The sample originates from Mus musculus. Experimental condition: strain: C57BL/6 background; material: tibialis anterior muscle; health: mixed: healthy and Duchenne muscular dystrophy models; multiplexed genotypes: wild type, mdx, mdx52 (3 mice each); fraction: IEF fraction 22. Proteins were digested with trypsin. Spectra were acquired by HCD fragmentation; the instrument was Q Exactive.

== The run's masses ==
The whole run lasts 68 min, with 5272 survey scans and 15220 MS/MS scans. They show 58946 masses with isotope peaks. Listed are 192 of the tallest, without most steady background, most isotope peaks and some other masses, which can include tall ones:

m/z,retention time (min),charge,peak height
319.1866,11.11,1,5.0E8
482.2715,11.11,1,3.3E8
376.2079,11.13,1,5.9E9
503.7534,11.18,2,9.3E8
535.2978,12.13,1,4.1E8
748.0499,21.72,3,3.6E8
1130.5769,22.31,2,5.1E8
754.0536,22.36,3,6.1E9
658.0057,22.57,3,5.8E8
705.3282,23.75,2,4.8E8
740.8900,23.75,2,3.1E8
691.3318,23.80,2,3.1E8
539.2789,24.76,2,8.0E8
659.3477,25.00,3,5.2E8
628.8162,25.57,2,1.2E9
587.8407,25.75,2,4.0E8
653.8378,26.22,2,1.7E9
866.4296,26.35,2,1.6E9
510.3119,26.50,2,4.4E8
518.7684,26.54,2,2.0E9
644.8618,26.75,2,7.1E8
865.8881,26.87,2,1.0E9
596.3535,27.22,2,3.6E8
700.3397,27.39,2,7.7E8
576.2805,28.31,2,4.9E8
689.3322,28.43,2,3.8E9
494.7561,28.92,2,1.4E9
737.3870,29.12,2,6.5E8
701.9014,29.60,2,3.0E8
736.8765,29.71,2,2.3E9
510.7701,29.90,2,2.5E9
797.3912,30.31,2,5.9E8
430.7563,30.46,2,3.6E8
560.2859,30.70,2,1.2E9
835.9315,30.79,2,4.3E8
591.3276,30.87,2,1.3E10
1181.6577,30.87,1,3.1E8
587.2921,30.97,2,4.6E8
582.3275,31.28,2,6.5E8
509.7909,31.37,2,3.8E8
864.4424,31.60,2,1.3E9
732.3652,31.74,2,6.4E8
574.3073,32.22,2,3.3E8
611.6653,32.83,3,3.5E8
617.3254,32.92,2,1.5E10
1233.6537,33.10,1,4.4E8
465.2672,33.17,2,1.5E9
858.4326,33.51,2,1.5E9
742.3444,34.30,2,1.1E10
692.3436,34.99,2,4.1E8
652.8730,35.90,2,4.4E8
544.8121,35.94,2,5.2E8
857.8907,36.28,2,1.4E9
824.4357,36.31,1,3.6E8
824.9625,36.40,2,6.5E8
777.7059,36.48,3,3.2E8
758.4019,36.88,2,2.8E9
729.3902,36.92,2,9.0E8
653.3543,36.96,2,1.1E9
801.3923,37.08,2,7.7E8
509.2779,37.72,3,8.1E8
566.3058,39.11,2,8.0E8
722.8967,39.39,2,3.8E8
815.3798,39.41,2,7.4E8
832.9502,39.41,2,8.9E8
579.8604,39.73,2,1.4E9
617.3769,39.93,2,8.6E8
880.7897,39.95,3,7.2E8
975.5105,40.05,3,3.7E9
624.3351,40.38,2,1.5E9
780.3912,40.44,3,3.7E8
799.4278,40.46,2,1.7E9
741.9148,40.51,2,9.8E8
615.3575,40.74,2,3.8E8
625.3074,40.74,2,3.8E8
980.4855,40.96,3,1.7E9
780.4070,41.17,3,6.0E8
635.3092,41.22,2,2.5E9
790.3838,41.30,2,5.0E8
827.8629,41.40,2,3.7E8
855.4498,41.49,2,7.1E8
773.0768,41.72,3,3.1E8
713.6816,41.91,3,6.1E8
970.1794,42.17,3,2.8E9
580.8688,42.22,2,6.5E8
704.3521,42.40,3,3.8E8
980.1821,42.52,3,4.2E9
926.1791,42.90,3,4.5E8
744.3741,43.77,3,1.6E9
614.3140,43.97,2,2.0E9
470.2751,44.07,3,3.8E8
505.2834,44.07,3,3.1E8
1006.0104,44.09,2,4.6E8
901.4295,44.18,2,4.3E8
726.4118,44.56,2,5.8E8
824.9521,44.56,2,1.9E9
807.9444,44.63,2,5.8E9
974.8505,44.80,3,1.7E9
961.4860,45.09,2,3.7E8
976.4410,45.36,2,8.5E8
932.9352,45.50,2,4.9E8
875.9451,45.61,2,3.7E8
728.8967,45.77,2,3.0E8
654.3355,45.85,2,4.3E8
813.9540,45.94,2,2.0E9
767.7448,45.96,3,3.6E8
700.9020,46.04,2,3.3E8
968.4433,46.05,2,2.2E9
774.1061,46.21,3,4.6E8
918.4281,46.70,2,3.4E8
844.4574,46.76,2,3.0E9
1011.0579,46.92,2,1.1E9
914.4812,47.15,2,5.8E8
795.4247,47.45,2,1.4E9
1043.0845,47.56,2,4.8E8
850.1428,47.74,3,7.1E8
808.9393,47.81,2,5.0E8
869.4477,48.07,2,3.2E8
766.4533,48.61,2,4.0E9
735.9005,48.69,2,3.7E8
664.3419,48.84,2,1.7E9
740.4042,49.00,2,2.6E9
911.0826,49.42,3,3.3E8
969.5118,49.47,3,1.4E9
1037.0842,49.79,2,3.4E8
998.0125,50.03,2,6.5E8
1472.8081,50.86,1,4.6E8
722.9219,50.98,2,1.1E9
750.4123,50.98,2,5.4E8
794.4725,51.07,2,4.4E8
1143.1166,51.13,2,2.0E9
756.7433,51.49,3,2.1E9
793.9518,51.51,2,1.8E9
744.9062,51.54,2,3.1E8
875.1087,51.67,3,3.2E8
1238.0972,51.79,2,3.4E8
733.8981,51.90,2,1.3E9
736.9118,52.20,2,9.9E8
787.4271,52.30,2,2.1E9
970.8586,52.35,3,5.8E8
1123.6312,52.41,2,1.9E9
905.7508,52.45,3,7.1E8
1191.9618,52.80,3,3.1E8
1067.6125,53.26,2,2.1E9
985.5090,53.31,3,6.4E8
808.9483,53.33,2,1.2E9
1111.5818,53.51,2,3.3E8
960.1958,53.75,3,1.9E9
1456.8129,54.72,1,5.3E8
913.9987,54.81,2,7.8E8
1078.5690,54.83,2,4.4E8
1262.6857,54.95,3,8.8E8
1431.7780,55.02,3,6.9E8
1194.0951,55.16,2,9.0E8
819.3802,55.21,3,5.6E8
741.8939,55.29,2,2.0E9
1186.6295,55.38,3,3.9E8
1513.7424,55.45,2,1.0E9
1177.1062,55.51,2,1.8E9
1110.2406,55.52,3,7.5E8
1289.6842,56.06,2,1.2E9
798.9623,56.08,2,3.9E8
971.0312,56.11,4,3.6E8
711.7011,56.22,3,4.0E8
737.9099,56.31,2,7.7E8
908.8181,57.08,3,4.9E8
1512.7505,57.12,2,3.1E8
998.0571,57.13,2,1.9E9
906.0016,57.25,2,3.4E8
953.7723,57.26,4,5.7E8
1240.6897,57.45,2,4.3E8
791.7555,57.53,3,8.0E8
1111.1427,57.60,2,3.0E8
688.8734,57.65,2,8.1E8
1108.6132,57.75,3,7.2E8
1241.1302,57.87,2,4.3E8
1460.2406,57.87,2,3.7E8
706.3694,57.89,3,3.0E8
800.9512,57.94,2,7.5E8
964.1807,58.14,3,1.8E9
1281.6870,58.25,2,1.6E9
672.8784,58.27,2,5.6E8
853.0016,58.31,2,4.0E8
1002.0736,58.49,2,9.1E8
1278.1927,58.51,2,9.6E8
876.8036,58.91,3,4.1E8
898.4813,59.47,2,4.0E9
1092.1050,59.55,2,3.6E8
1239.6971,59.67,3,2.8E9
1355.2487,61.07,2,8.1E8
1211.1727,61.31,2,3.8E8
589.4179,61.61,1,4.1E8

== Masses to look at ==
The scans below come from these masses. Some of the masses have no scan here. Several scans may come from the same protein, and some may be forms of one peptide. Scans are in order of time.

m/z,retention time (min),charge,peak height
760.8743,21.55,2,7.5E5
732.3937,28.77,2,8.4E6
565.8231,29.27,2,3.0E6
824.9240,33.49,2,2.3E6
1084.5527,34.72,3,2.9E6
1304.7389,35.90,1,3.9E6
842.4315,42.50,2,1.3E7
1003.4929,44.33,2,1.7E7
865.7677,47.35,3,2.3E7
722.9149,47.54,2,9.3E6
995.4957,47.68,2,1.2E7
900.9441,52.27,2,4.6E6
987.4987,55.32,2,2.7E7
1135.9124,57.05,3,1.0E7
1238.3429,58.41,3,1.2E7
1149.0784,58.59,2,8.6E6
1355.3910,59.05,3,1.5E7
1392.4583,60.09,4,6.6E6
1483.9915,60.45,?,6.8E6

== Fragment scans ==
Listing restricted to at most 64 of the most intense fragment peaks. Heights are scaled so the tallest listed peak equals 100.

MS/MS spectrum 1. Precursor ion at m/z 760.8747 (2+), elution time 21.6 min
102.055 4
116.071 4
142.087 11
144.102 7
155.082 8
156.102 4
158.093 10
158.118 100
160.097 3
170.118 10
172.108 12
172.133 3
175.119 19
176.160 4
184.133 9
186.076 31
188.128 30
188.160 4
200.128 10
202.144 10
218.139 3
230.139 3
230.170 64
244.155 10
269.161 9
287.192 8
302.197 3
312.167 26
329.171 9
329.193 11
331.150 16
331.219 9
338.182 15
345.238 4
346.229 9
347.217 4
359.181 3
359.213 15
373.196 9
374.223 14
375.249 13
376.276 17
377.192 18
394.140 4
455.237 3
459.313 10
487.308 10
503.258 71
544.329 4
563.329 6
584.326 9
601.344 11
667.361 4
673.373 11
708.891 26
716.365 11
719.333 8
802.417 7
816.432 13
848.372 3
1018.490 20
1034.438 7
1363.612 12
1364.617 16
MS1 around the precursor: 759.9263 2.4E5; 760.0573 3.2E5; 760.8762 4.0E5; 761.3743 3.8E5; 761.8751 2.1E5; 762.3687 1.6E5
Peak identities:
- 175.119: y1
- 329.193: y3
- 503.258: y5
- 719.333: y7
- 848.372: y8
- 1034.438: y10
- 287.192: b1
- 374.223: b2
- 487.308: b3
- 544.329: b4
- 673.373: b5
- 802.417: b6
- 1018.490: b8
- 158.093: y1-NH3
- 312.167: y3-NH3
- 346.229: a2
- 459.313: a3
- 102.055: immonium E
- 230.170: tag ion
Suggested sequence: [TMT6plex]-GSIGEETDSSPGR [99%]
Protein: Stromal interaction molecule 1 (Stim1, P70302)

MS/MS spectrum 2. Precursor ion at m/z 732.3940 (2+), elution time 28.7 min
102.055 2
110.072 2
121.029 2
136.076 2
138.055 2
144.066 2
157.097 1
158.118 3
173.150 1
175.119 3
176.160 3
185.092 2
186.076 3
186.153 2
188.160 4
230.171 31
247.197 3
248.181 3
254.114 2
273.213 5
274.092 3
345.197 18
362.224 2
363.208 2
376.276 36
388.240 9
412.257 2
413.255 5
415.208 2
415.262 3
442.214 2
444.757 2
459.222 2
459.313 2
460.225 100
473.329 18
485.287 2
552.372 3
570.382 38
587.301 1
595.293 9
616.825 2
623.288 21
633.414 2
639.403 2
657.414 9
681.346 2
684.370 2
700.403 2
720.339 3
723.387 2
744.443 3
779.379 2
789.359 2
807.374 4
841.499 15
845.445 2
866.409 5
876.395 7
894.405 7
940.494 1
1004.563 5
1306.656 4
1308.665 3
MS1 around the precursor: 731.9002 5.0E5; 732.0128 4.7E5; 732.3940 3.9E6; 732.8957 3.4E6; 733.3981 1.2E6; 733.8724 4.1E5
Peak identities:
- 376.276: y1
- 473.329: y2
- 570.382: y3
- 657.414: y4
- 744.443: y5
- 841.499: y6
- 1004.563: y7
- 345.197: b1
- 460.225: b2
- 623.288: b3
- 720.339: b4
- 807.374: b5
- 894.405: b6
- 552.372: y3-H2O
- 639.403: y4-H2O
- 442.214: b2-H2O
- 789.359: b5-H2O
- 876.395: b6-H2O
- 595.293: a3
- 779.379: a5
- 866.409: a6
- 723.387: p-H2O^2+
- 157.097: internal PS-CO
- 185.092: internal PS
- 136.076: immonium Y
- 230.171: tag ion
Suggested sequence: [TMT6plex]-DDYPSSPPK[TMT6plex] [99%]
Protein: SUMO-conjugating enzyme UBC9 (Ube2i, P63280)

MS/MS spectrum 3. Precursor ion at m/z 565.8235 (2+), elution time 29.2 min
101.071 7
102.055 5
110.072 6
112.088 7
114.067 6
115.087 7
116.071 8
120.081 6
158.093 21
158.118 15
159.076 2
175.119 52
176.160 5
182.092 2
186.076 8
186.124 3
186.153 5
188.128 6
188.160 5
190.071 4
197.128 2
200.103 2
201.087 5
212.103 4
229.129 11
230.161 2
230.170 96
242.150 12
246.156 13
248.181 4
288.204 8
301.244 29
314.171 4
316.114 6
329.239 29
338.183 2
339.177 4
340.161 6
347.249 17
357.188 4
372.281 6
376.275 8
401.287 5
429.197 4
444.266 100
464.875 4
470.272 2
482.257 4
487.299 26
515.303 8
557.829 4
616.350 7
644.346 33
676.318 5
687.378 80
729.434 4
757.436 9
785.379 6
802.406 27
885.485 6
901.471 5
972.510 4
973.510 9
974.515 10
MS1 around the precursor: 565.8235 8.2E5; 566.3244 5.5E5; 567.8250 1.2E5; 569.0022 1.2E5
Peak identities:
- 175.119: y1
- 246.156: y2
- 487.299: y4
- 687.378: y6
- 802.406: y7
- 329.239: b1
- 444.266: b2
- 515.303: b3
- 644.346: b4
- 757.436: b5
- 885.485: b6
- 158.093: y1-NH3
- 229.129: y2-NH3
- 357.188: y3-NH3
- 470.272: y4-NH3
- 785.379: y7-NH3
- 301.244: a1
- 616.350: a4
- 729.434: a5
- 200.103: internal QA
- 201.087: internal AE
- 242.150: internal LQ
- 314.171: internal AEL
- 316.114: internal N[Deamidated]AE
- 429.197: internal N[Deamidated]AEL
- 101.071: immonium Q
- 102.055: immonium E
- 112.088: immonium R-NH3
- 230.170: tag ion
Suggested sequence: [TMT6plex]-VN[Deamidated]AELQAR [99%]
Protein: Apoptosis-inducing factor 1, mitochondrial (Aifm1, Q9Z0X1)

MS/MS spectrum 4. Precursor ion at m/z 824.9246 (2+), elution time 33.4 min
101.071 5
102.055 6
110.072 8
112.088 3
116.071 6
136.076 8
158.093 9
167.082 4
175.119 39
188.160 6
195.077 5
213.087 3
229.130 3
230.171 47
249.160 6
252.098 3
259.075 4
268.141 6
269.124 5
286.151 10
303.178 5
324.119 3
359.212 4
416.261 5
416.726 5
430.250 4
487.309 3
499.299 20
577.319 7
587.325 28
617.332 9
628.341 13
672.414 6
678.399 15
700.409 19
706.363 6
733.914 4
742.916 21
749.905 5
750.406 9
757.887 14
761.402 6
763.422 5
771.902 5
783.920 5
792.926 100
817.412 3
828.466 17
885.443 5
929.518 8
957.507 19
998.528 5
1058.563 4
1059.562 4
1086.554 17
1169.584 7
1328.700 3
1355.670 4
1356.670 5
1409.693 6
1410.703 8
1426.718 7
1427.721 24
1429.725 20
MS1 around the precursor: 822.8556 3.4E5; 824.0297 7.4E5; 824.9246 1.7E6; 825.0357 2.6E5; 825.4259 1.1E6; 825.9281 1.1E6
Peak identities:
- 175.119: y1
- 303.178: y2
- 416.261: y3
- 359.212: b1
- 587.325: b2
- 700.409: b3
- 828.466: b4
- 957.507: b5
- 1086.554: b6
- 158.093: y1-NH3
- 286.151: y2-NH3
- 499.299: y4-CH4SO
- 628.341: y5-CH4SO
- 885.443: y7-CH4SO
- 998.528: y8-CH4SO
- 1169.584: b7-CH4SO
- 672.414: a3
- 929.518: a5
- 1058.563: a6
- 792.926: p-CH4SO^2+
- 101.071: immonium Q
- 102.055: immonium E
- 112.088: immonium R-NH3
- 230.171: tag ion
- 1059.562: a6 iso1
Suggested sequence: [TMT6plex]-EK[Succinyl]LQEEM[Oxidation]LQR [90%]
Protein: Vimentin (Vim, P20152)

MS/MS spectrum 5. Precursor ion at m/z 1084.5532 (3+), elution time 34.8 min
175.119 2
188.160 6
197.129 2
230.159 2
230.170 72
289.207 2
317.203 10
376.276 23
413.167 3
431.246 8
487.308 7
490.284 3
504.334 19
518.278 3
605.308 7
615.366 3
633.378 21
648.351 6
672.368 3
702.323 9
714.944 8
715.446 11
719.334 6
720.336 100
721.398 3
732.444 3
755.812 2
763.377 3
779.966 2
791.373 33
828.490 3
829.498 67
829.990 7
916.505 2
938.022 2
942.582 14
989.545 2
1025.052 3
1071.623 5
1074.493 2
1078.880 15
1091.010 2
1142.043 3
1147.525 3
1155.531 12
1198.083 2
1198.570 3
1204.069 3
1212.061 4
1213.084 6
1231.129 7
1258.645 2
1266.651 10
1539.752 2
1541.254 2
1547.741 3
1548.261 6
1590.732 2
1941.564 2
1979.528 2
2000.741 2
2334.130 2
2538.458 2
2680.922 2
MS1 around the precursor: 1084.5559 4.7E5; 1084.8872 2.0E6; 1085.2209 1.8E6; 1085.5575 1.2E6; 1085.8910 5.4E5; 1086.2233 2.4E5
Peak identities:
- 376.276: y1
- 504.334: y2
- 633.378: y3
- 732.444: y4
- 829.498: y5
- 942.582: y6
- 1071.623: y7
- 714.944: y8^2+
- 829.990: y10^2+
- 938.022: y12^2+
- 1025.052: y14^2+
- 1231.129: y18^2+
- 1266.651: y19^2+
- 317.203: b1
- 431.246: b2
- 518.278: b3
- 605.308: b4
- 720.336: b5
- 791.373: b6
- 1074.493: b9
- 1091.010: b17^2+
- 1155.531: b18^2+
- 487.308: y2-NH3
- 615.366: y3-H2O
- 702.323: b5-H2O
- 289.207: a1
- 490.284: a3
- 763.377: a6
- 1078.880: p-NH3^3+
- 197.129: internal PV
- 413.167: internal PGEE
- 230.170: tag ion
- 715.446: y8^2+ iso1
Suggested sequence: [TMT6plex]-SNSSDAPGEESSSETEK[TMT6plex]EIPVEQK[TMT6plex] [99%]
Protein: Nucleolar RNA helicase 2 (Ddx21, Q9JIK5)

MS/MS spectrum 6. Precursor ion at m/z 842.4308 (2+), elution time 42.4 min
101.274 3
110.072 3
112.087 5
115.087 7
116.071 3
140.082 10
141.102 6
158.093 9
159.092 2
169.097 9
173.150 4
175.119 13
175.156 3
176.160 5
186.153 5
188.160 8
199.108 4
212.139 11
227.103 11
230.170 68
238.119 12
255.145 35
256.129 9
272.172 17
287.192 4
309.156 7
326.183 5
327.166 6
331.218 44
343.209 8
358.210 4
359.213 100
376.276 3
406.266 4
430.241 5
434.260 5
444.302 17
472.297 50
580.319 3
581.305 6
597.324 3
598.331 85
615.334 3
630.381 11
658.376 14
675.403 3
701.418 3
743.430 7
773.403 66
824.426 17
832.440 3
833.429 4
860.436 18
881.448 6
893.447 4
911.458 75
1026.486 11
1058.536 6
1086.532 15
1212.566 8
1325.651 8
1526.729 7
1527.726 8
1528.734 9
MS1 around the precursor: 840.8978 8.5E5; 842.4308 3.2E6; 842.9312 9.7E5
Peak identities:
- 175.119: y1
- 272.172: y2
- 343.209: y3
- 430.241: y4
- 598.331: y6
- 824.426: y8
- 911.458: y9
- 1026.486: y10
- 1212.566: y11
- 1325.651: y12
- 359.213: b1
- 472.297: b2
- 658.376: b3
- 773.403: b4
- 860.436: b5
- 1086.532: b7
- 158.093: y1-NH3
- 255.145: y2-NH3
- 326.183: y3-NH3
- 580.319: y6-H2O
- 581.305: y6-NH3
- 893.447: y9-H2O
- 331.218: a1
- 444.302: a2
- 630.381: a3
- 832.440: a5
- 1058.536: a7
- 833.429: p-H2O^2+
- 141.102: internal PA-CO
- 169.097: internal PA
- 199.108: internal PE-CO
- 227.103: internal PE
- 238.119: internal PAS-H2O
- 256.129: internal PAS
- 327.166: internal PASA
- 112.087: immonium R-NH3
- 159.092: immonium W
- 230.170: tag ion
Suggested sequence: [TMT6plex]-ELWDSPEPASAPR [99%]
Protein: FH1/FH2 domain-containing protein 1 (Fhod1, Q6P9Q4)

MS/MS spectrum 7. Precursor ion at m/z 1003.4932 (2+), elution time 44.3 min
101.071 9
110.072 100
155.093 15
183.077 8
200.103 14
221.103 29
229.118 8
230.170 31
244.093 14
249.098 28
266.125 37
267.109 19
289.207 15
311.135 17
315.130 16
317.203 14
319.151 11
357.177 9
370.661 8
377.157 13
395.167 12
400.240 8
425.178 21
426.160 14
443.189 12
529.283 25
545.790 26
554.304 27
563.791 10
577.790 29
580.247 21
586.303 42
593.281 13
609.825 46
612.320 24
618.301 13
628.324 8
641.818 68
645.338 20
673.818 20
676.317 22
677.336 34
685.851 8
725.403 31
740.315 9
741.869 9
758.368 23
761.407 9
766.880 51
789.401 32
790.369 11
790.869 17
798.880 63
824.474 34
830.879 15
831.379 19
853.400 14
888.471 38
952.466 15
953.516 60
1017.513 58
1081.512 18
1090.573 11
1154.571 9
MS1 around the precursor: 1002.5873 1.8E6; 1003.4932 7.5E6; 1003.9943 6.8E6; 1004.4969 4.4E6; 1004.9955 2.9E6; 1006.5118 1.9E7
Peak identities:
- 317.203: b1
- 593.281: b3
- 740.315: b4
- 853.400: b5
- 952.466: b6
- 1081.512: b7
- 673.818: b9^2+
- 830.879: b12^2+
- 400.240: b2-CH4SO
- 529.283: b3-CH4SO
- 676.317: b4-CH4SO
- 789.401: b5-CH4SO
- 888.471: b6-CH4SO
- 1017.513: b7-CH4SO
- 1154.571: b8-CH4SO
- 289.207: a1
- 101.071: immonium Q
- 110.072: immonium H
- 230.170: tag ion
- 831.379: b12^2+ iso1
Suggested sequence: [TMT6plex]-SM[Oxidation]EM[Oxidation]LVEHQAQDILT [99%]
Protein: 26S proteasome non-ATPase regulatory subunit 13 (Psmd13, Q9WVJ2)

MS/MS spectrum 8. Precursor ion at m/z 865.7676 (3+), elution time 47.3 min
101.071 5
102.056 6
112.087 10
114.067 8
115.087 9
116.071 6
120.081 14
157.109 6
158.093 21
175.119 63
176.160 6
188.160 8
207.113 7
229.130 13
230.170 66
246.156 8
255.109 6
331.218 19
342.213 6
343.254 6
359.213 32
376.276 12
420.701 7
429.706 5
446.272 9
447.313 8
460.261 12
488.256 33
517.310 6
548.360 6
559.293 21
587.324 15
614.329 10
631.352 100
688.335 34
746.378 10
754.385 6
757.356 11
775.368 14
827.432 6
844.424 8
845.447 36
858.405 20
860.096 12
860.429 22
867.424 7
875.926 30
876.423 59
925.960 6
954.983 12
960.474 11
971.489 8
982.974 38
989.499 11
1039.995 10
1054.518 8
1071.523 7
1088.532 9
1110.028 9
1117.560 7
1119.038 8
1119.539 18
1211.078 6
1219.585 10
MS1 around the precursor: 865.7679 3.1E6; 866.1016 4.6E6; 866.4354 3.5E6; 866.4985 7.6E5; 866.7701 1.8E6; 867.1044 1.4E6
Peak identities:
- 175.119: y1
- 246.156: y2
- 446.272: y4
- 517.310: y5
- 631.352: y6
- 746.378: y7
- 845.447: y8
- 960.474: y9
- 1088.532: y10
- 1054.518: y19^2+
- 359.213: b1
- 488.256: b2
- 559.293: b3
- 688.335: b4
- 775.368: b5
- 876.423: b6
- 989.499: b7
- 1117.560: b8
- 754.385: b11^2+
- 875.926: b13^2+
- 982.974: b15^2+
- 1039.995: b16^2+
- 1119.038: b18^2+
- 157.109: y1-H2O
- 158.093: y1-NH3
- 229.130: y2-NH3
- 342.213: y3-NH3
- 614.329: y6-NH3
- 827.432: y8-H2O
- 757.356: b5-H2O
- 858.405: b6-H2O
- 971.489: b7-H2O
- 1110.028: b18-H2O^2+
- 331.218: a1
- 460.261: a2
- 860.096: p-NH3^3+
- 101.071: immonium Q
- 102.056: immonium E
- 112.087: immonium R-NH3
- 120.081: immonium F
- 230.170: tag ion
- 860.429: p-NH3^3+ iso1
- 1119.539: b18^2+ iso1
Suggested sequence: [TMT6plex]-EEAESTLQSFRQDVDNASLAR [99%]
Protein: Vimentin (Vim, P20152)

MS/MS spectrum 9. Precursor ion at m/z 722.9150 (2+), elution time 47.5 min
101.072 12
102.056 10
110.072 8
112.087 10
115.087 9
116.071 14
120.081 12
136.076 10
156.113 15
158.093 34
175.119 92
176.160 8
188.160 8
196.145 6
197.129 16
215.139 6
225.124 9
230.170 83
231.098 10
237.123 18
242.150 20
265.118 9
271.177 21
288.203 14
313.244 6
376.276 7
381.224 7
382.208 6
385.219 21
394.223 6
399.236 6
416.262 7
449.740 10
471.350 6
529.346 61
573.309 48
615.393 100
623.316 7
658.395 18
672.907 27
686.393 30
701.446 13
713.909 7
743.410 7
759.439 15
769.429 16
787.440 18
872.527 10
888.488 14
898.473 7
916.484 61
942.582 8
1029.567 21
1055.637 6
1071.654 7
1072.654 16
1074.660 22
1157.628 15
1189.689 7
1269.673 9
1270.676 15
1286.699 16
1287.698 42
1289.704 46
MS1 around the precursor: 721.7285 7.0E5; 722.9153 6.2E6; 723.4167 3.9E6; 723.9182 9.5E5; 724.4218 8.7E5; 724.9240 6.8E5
Peak identities:
- 175.119: y1
- 288.203: y2
- 416.262: y3
- 529.346: y4
- 658.395: y5
- 759.439: y6
- 872.527: y7
- 573.309: b2
- 686.393: b3
- 787.440: b4
- 394.223: b4^2+
- 916.484: b5
- 1029.567: b6
- 1157.628: b7
- 158.093: y1-NH3
- 271.177: y2-NH3
- 399.236: y3-NH3
- 769.429: b4-H2O
- 385.219: b4-H2O^2+
- 898.473: b5-H2O
- 449.740: b5-H2O^2+
- 888.488: a5
- 713.909: p-H2O^2+
- 197.129: internal LT-H2O
- 215.139: internal LT
- 231.098: internal TE
- 242.150: internal LQ
- 101.072: immonium Q
- 102.056: immonium E
- 112.087: immonium R-NH3
- 230.170: tag ion
Suggested sequence: [TMT6plex]-DK[Succinyl]LTELQLR [90%]
Protein: Transmembrane emp24 domain-containing protein 4 (Tmed4, Q8R1V4)

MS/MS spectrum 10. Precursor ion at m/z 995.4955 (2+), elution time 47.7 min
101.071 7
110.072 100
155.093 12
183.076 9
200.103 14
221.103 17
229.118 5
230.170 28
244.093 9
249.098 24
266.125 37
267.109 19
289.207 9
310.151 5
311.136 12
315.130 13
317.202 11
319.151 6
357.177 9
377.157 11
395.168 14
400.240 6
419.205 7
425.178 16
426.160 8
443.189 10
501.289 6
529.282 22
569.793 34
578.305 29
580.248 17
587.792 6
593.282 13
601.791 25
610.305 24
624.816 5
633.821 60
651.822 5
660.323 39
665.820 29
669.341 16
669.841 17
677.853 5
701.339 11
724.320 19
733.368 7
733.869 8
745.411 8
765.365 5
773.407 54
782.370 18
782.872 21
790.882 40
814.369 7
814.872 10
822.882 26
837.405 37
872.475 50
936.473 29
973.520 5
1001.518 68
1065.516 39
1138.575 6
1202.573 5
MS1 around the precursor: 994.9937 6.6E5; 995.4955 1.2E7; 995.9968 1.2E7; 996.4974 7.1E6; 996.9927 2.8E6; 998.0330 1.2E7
Compared with scan 7, this peptide measures about 16.00 Da lighter. The peaks in common include that scan's b1 and b3. Moved by the same mass, divided by the ion's charge: that scan's b4 to 724.320, b5 to 837.405, b6 to 936.473, b7 to 1065.516, b9^2+ to 665.820.
Peak identities:
- 317.202: b1
- 593.282: b3
- 724.320: b4
- 837.405: b5
- 936.473: b6
- 1065.516: b7
- 1202.573: b8
- 601.791: b8^2+
- 665.820: b9^2+
- 701.339: b10^2+
- 765.365: b11^2+
- 822.882: b12^2+
- 400.240: b2-CH4SO
- 529.282: b3-CH4SO
- 660.323: b4-CH4SO
- 773.407: b5-CH4SO
- 872.475: b6-CH4SO
- 1001.518: b7-CH4SO
- 1138.575: b8-CH4SO
- 814.369: b12-NH3^2+
- 289.207: a1
- 315.130: internal AQD
- 357.177: internal QDI
- 377.157: internal EHQ-H2O
- 395.168: internal EHQ
- 443.189: internal QAQD
- 101.071: immonium Q
- 110.072: immonium H
- 230.170: tag ion
- 814.872: b12-NH3^2+ iso1
Suggested sequence: [TMT6plex]-SM[Oxidation]EMLVEHQAQDILT [98%]
Protein: 26S proteasome non-ATPase regulatory subunit 13 (Psmd13, Q9WVJ2)

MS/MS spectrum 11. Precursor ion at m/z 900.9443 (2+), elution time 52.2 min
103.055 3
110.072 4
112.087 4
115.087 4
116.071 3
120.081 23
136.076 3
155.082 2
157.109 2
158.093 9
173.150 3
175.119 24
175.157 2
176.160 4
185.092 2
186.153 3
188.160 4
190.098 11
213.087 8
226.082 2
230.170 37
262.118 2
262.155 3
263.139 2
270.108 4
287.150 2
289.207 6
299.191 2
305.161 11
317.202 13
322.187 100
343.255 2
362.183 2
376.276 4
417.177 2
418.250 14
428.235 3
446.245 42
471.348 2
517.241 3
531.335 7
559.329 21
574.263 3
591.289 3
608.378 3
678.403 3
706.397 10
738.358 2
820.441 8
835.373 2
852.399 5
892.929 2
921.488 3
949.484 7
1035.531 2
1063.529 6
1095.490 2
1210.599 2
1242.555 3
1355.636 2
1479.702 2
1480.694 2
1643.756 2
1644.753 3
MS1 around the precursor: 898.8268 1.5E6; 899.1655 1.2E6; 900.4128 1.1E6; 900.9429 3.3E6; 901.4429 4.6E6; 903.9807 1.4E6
Peak identities:
- 175.119: y1
- 322.187: y2
- 591.289: y5
- 738.358: y6
- 852.399: y7
- 1095.490: y9
- 1242.555: y10
- 1355.636: y11
- 317.202: b1
- 446.245: b2
- 559.329: b3
- 706.397: b4
- 820.441: b5
- 949.484: b6
- 1063.529: b7
- 1210.599: b8
- 1479.702: b11
- 157.109: y1-H2O
- 158.093: y1-NH3
- 305.161: y2-NH3
- 517.241: y4-NH3
- 574.263: y5-NH3
- 835.373: y7-NH3
- 428.235: b2-H2O
- 289.207: a1
- 418.250: a2
- 531.335: a3
- 678.403: a4
- 921.488: a6
- 1035.531: a7
- 155.082: internal GP
- 185.092: internal PD-CO
- 213.087: internal PD
- 262.118: internal FN
- 270.108: internal GPD
- 417.177: internal FGPD
- 112.087: immonium R-NH3
- 120.081: immonium F
- 230.170: tag ion
- 1480.694: b11 iso1
Suggested sequence: [TMT6plex]-SEIFNENFGPDFR [99%]
Protein: Solute carrier family 12 member 2 (Slc12a2, P55012)

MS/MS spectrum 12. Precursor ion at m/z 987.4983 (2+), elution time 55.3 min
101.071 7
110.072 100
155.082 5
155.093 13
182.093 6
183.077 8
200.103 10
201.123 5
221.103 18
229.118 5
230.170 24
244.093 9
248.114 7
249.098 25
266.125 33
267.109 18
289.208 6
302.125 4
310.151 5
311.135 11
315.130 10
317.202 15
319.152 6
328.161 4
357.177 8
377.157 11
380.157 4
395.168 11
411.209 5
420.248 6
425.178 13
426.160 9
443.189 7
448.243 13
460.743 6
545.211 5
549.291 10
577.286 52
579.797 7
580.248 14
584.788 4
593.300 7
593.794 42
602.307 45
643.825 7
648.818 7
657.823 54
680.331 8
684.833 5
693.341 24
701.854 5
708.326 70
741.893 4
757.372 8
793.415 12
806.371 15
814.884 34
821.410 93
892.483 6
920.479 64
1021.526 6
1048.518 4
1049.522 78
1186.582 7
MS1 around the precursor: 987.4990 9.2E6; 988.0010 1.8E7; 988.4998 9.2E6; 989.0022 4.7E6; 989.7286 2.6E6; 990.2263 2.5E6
Against scan 10, the neutral mass is about 15.99 Da lighter. Shared peaks include that scan's b1. Shifted by that mass: scan 10's b3 to 577.286, b4 to 708.326, b5 to 821.410, b6 to 920.479, b7 to 1049.522.
Peak identities:
- 317.202: b1
- 448.243: b2
- 577.286: b3
- 708.326: b4
- 821.410: b5
- 920.479: b6
- 1049.522: b7
- 1186.582: b8
- 593.794: b8^2+
- 657.823: b9^2+
- 693.341: b10^2+
- 757.372: b11^2+
- 814.884: b12^2+
- 584.788: b8-H2O^2+
- 648.818: b9-H2O^2+
- 684.833: b10-NH3^2+
- 806.371: b12-NH3^2+
- 289.208: a1
- 420.248: a2
- 549.291: a3
- 680.331: a4
- 793.415: a5
- 892.483: a6
- 1021.526: a7
- 200.103: internal QA
- 201.123: internal VE-CO
- 229.118: internal VE
- 244.093: internal QD
- 249.098: internal EH-H2O
- 266.125: internal HQ
- 267.109: internal EH
- 315.130: internal AQD
- 328.161: internal QAQ
- 357.177: internal QDI
- 377.157: internal EHQ-H2O
- 395.168: internal EHQ
- 443.189: internal QAQD
- 101.071: immonium Q
- 110.072: immonium H
- 230.170: tag ion
Suggested sequence: [TMT6plex]-SMEMLVEHQAQDILT [99%]
Protein: 26S proteasome non-ATPase regulatory subunit 13 (Psmd13, Q9WVJ2)

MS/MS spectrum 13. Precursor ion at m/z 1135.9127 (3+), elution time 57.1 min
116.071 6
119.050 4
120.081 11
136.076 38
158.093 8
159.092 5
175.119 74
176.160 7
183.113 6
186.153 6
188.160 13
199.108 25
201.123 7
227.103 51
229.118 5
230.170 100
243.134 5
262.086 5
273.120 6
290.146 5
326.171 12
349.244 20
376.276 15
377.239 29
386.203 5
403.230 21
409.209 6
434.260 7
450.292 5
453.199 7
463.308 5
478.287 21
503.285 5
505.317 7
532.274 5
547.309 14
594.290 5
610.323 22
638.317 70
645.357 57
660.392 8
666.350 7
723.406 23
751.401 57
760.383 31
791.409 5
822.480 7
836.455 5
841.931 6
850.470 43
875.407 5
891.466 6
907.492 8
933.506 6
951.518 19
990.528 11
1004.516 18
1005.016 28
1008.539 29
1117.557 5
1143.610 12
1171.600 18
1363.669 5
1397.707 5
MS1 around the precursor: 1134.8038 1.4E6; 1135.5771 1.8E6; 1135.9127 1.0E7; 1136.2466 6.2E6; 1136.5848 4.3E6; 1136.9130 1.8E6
Peak identities:
- 175.119: y1
- 290.146: y2
- 403.230: y3
- 532.274: y4
- 645.357: y5
- 760.383: y6
- 875.407: y7
- 791.409: y10^2+
- 841.931: y11^2+
- 891.466: y12^2+
- 1004.516: y14^2+
- 1117.557: y16^2+
- 377.239: b1
- 478.287: b2
- 638.317: b3
- 751.401: b4
- 850.470: b5
- 951.518: b6
- 1008.539: b7
- 1171.600: b8
- 1397.707: b10
- 158.093: y1-NH3
- 273.120: y2-NH3
- 386.203: y3-NH3
- 933.506: b6-H2O
- 990.528: b7-H2O
- 349.244: a1
- 450.292: a2
- 610.323: a3
- 723.406: a4
- 822.480: a5
- 1143.610: a8
- 183.113: internal VT-H2O
- 199.108: internal PE-CO
- 201.123: internal VT
- 227.103: internal PE
- 229.118: internal EV
- 243.134: internal IE
- 262.086: internal TC[Carbamidomethyl]
- 326.171: internal PEV
- 453.199: internal PEPE
- 120.081: immonium F
- 136.076: immonium Y
- 159.092: immonium W
- 230.170: tag ion
- 1005.016: y14^2+ iso1
Suggested sequence: [TMT6plex]-FTC[Carbamidomethyl]IVTGYPEPEVTWYK[TMT6plex]DDIELDR picked at isotope +1 [99%]
Protein: Alpha-protein kinase 3 (Alpk3, Q924C5)

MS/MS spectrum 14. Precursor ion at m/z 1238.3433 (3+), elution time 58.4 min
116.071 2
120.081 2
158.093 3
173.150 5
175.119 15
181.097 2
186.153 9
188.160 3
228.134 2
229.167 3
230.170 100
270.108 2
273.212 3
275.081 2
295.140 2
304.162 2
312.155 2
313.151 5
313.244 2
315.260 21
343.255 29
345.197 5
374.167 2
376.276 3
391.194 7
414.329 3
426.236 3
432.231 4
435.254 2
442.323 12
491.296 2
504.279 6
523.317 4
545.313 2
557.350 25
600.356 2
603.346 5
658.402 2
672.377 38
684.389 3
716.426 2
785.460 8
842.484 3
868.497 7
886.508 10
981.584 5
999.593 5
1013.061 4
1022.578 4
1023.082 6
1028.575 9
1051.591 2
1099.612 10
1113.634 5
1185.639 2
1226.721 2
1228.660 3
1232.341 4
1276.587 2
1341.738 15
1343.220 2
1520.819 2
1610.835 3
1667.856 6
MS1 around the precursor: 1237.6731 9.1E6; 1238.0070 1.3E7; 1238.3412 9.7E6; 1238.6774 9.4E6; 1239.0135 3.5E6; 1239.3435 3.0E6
Peak identities:
- 175.119: y1
- 304.162: y2
- 391.194: y3
- 504.279: y4
- 603.346: y5
- 716.426: y6
- 1028.575: y9
- 1099.612: y10
- 1228.660: y11
- 1341.738: y12
- 1610.835: y15
- 1667.856: y16
- 1013.061: y17^2+
- 343.255: b1
- 442.323: b2
- 557.350: b3
- 672.377: b4
- 785.460: b5
- 886.508: b6
- 999.593: b7
- 1113.634: b8
- 1226.721: b9
- 1022.578: b14^2+
- 1185.639: b18^2+
- 158.093: y1-NH3
- 374.167: y3-NH3
- 868.497: b6-H2O
- 981.584: b7-H2O
- 315.260: a1
- 414.329: a2
- 228.134: internal IN
- 270.108: internal PGD
- 275.081: internal C[Carbamidomethyl]N
- 295.140: internal PTN-H2O
- 313.151: internal PTN
- 426.236: internal PTNL
- 230.170: tag ion
- 1023.082: b14^2+ iso1
Suggested sequence: [TMT6plex]-IVDDLTINLC[Carbamidomethyl]NSVK[TMT6plex]GPGDLEAPTNLVISER picked at isotope +2 [98%]
Protein: Collagen alpha-1(XII) chain (Col12a1, Q60847)

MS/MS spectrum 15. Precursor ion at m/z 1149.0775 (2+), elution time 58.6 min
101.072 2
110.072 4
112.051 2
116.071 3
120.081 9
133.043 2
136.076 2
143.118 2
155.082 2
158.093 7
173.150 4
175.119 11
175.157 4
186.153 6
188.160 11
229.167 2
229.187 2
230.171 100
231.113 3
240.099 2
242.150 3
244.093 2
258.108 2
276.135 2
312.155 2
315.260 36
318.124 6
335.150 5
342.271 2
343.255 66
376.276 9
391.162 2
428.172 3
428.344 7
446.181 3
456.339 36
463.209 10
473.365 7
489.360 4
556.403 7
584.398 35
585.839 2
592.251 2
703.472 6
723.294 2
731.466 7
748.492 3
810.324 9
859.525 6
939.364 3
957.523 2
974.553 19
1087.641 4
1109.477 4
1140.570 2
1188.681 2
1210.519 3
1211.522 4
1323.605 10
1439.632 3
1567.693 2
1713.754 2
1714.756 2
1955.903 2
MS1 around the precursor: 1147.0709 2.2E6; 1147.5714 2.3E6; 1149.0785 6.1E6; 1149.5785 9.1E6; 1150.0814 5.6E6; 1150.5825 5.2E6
Peak identities:
- 175.119: y1
- 335.150: y2
- 463.209: y3
- 592.251: y4
- 723.294: y5
- 810.324: y6
- 939.364: y7
- 1109.477: y9
- 1210.519: y10
- 1323.605: y11
- 1713.754: y14
- 343.255: b1
- 456.339: b2
- 584.398: b3
- 731.466: b4
- 859.525: b5
- 974.553: b6
- 1087.641: b7
- 1188.681: b8
- 158.093: y1-NH3
- 318.124: y2-NH3
- 446.181: y3-NH3
- 957.523: b6-NH3
- 315.260: a1
- 428.344: a2
- 556.403: a3
- 703.472: a4
- 1140.570: p-NH3^2+
- 240.099: internal EQ-H2O
- 242.150: internal LQ
- 244.093: internal QD
- 258.108: internal EQ
- 276.135: internal QF
- 391.162: internal FQD
- 101.072: immonium Q
- 120.081: immonium F
- 133.043: immonium C(cam)
- 230.171: tag ion
- 1211.522: y10 iso1
- 1714.756: y14 iso1
Suggested sequence: [TMT6plex]-LLQFQDLTGIESMEQC[Carbamidomethyl]R [99%]
Protein: FAS-associated factor 2 (Faf2, Q3TDN2)

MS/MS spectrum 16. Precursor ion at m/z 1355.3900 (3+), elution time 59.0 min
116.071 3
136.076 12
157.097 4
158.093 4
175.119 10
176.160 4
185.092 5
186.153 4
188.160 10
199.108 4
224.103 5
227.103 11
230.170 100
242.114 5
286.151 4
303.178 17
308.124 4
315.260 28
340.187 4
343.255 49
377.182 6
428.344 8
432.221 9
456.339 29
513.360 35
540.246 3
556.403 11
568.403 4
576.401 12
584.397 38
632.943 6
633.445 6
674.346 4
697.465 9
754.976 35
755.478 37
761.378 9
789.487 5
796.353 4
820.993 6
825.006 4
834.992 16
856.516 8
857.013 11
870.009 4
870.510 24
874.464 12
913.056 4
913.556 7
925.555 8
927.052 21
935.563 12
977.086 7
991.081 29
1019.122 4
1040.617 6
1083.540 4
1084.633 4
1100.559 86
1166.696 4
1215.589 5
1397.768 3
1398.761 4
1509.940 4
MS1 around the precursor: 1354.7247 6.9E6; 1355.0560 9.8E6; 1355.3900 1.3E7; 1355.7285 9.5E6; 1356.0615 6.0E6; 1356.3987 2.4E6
Peak identities:
- 175.119: y1
- 303.178: y2
- 432.221: y3
- 674.346: y5
- 761.378: y6
- 874.464: y7
- 1100.559: y9
- 1215.589: y10
- 343.255: b1
- 456.339: b2
- 513.360: b3
- 584.397: b4
- 576.401: b7^2+
- 632.943: b8^2+
- 697.465: b9^2+
- 754.976: b10^2+
- 834.992: b11^2+
- 870.510: b12^2+
- 927.052: b13^2+
- 991.081: b14^2+
- 1040.617: b15^2+
- 158.093: y1-NH3
- 286.151: y2-NH3
- 1083.540: y9-NH3
- 315.260: a1
- 428.344: a2
- 556.403: a4
- 157.097: internal SP-CO
- 185.092: internal SP
- 199.108: internal PE-CO
- 224.103: internal PSG-H2O
- 227.103: internal PE
- 242.114: internal PSG
- 308.124: internal SGY
- 340.187: internal PEL
- 568.403: internal PLK[TMT6plex]
- 925.555: internal PLK[TMT6plex]LED
- 136.076: immonium Y
- 230.170: tag ion
- 633.445: b8^2+ iso1
- 755.478: b10^2+ iso1
Suggested sequence: [TMT6plex]-LLGAPLK[TMT6plex]LEDC[Carbamidomethyl]ALQVSPSGYYLDPELSLEEQR picked at isotope +2 [99%]
Protein: FH1/FH2 domain-containing protein 1 (Fhod1, Q6P9Q4)

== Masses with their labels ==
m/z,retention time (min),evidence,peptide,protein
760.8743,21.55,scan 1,[TMT6plex]-GSIGEETDSSPGR,Stim1
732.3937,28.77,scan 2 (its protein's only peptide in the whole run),[TMT6plex]-DDYPSSPPK[TMT6plex],Ube2i (rests on one peptide)
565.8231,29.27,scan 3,[TMT6plex]-VN[Deamidated]AELQAR,Aifm1
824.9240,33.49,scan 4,[TMT6plex]-EK[Succinyl]LQEEM[Oxidation]LQR,Vim
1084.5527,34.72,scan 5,[TMT6plex]-SNSSDAPGEESSSETEK[TMT6plex]EIPVEQK[TMT6plex],Ddx21
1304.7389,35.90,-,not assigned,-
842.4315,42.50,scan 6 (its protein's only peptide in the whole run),[TMT6plex]-ELWDSPEPASAPR,Fhod1 (rests on one peptide)
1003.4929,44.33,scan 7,[TMT6plex]-SM[Oxidation]EM[Oxidation]LVEHQAQDILT,Psmd13
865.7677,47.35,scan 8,[TMT6plex]-EEAESTLQSFRQDVDNASLAR,Vim
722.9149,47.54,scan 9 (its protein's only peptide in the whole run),[TMT6plex]-DK[Succinyl]LTELQLR,Tmed4 (rests on one peptide)
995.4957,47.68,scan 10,[TMT6plex]-SM[Oxidation]EMLVEHQAQDILT,Psmd13
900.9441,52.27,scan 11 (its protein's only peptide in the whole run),[TMT6plex]-SEIFNENFGPDFR,Slc12a2 (rests on one peptide)
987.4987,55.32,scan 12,[TMT6plex]-SMEMLVEHQAQDILT,Psmd13
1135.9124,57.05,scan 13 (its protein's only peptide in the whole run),[TMT6plex]-FTC[Carbamidomethyl]IVTGYPEPEVTWYK[TMT6plex]DDIELDR picked at isotope +1,Alpk3 (rests on one peptide)
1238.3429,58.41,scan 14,[TMT6plex]-IVDDLTINLC[Carbamidomethyl]NSVK[TMT6plex]GPGDLEAPTNLVISER picked at isotope +2,Col12a1
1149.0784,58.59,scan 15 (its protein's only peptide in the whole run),[TMT6plex]-LLQFQDLTGIESMEQC[Carbamidomethyl]R,Faf2 (rests on one peptide)
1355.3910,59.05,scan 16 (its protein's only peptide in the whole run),[TMT6plex]-LLGAPLK[TMT6plex]LEDC[Carbamidomethyl]ALQVSPSGYYLDPELSLEEQR picked at isotope +2,Fhod1 (rests on one peptide)
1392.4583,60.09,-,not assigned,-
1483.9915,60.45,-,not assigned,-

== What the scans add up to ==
- Scans 4 and 8: 2 peptides of Vimentin (Vim, P20152). These scans cover residues 187-217 of its 466 residues.
- Scans 6 and 16: 2 peptides of FH1/FH2 domain-containing protein 1 (Fhod1, Q6P9Q4). These scans cover residues 61-92 and 486-498 of its 1197 residues.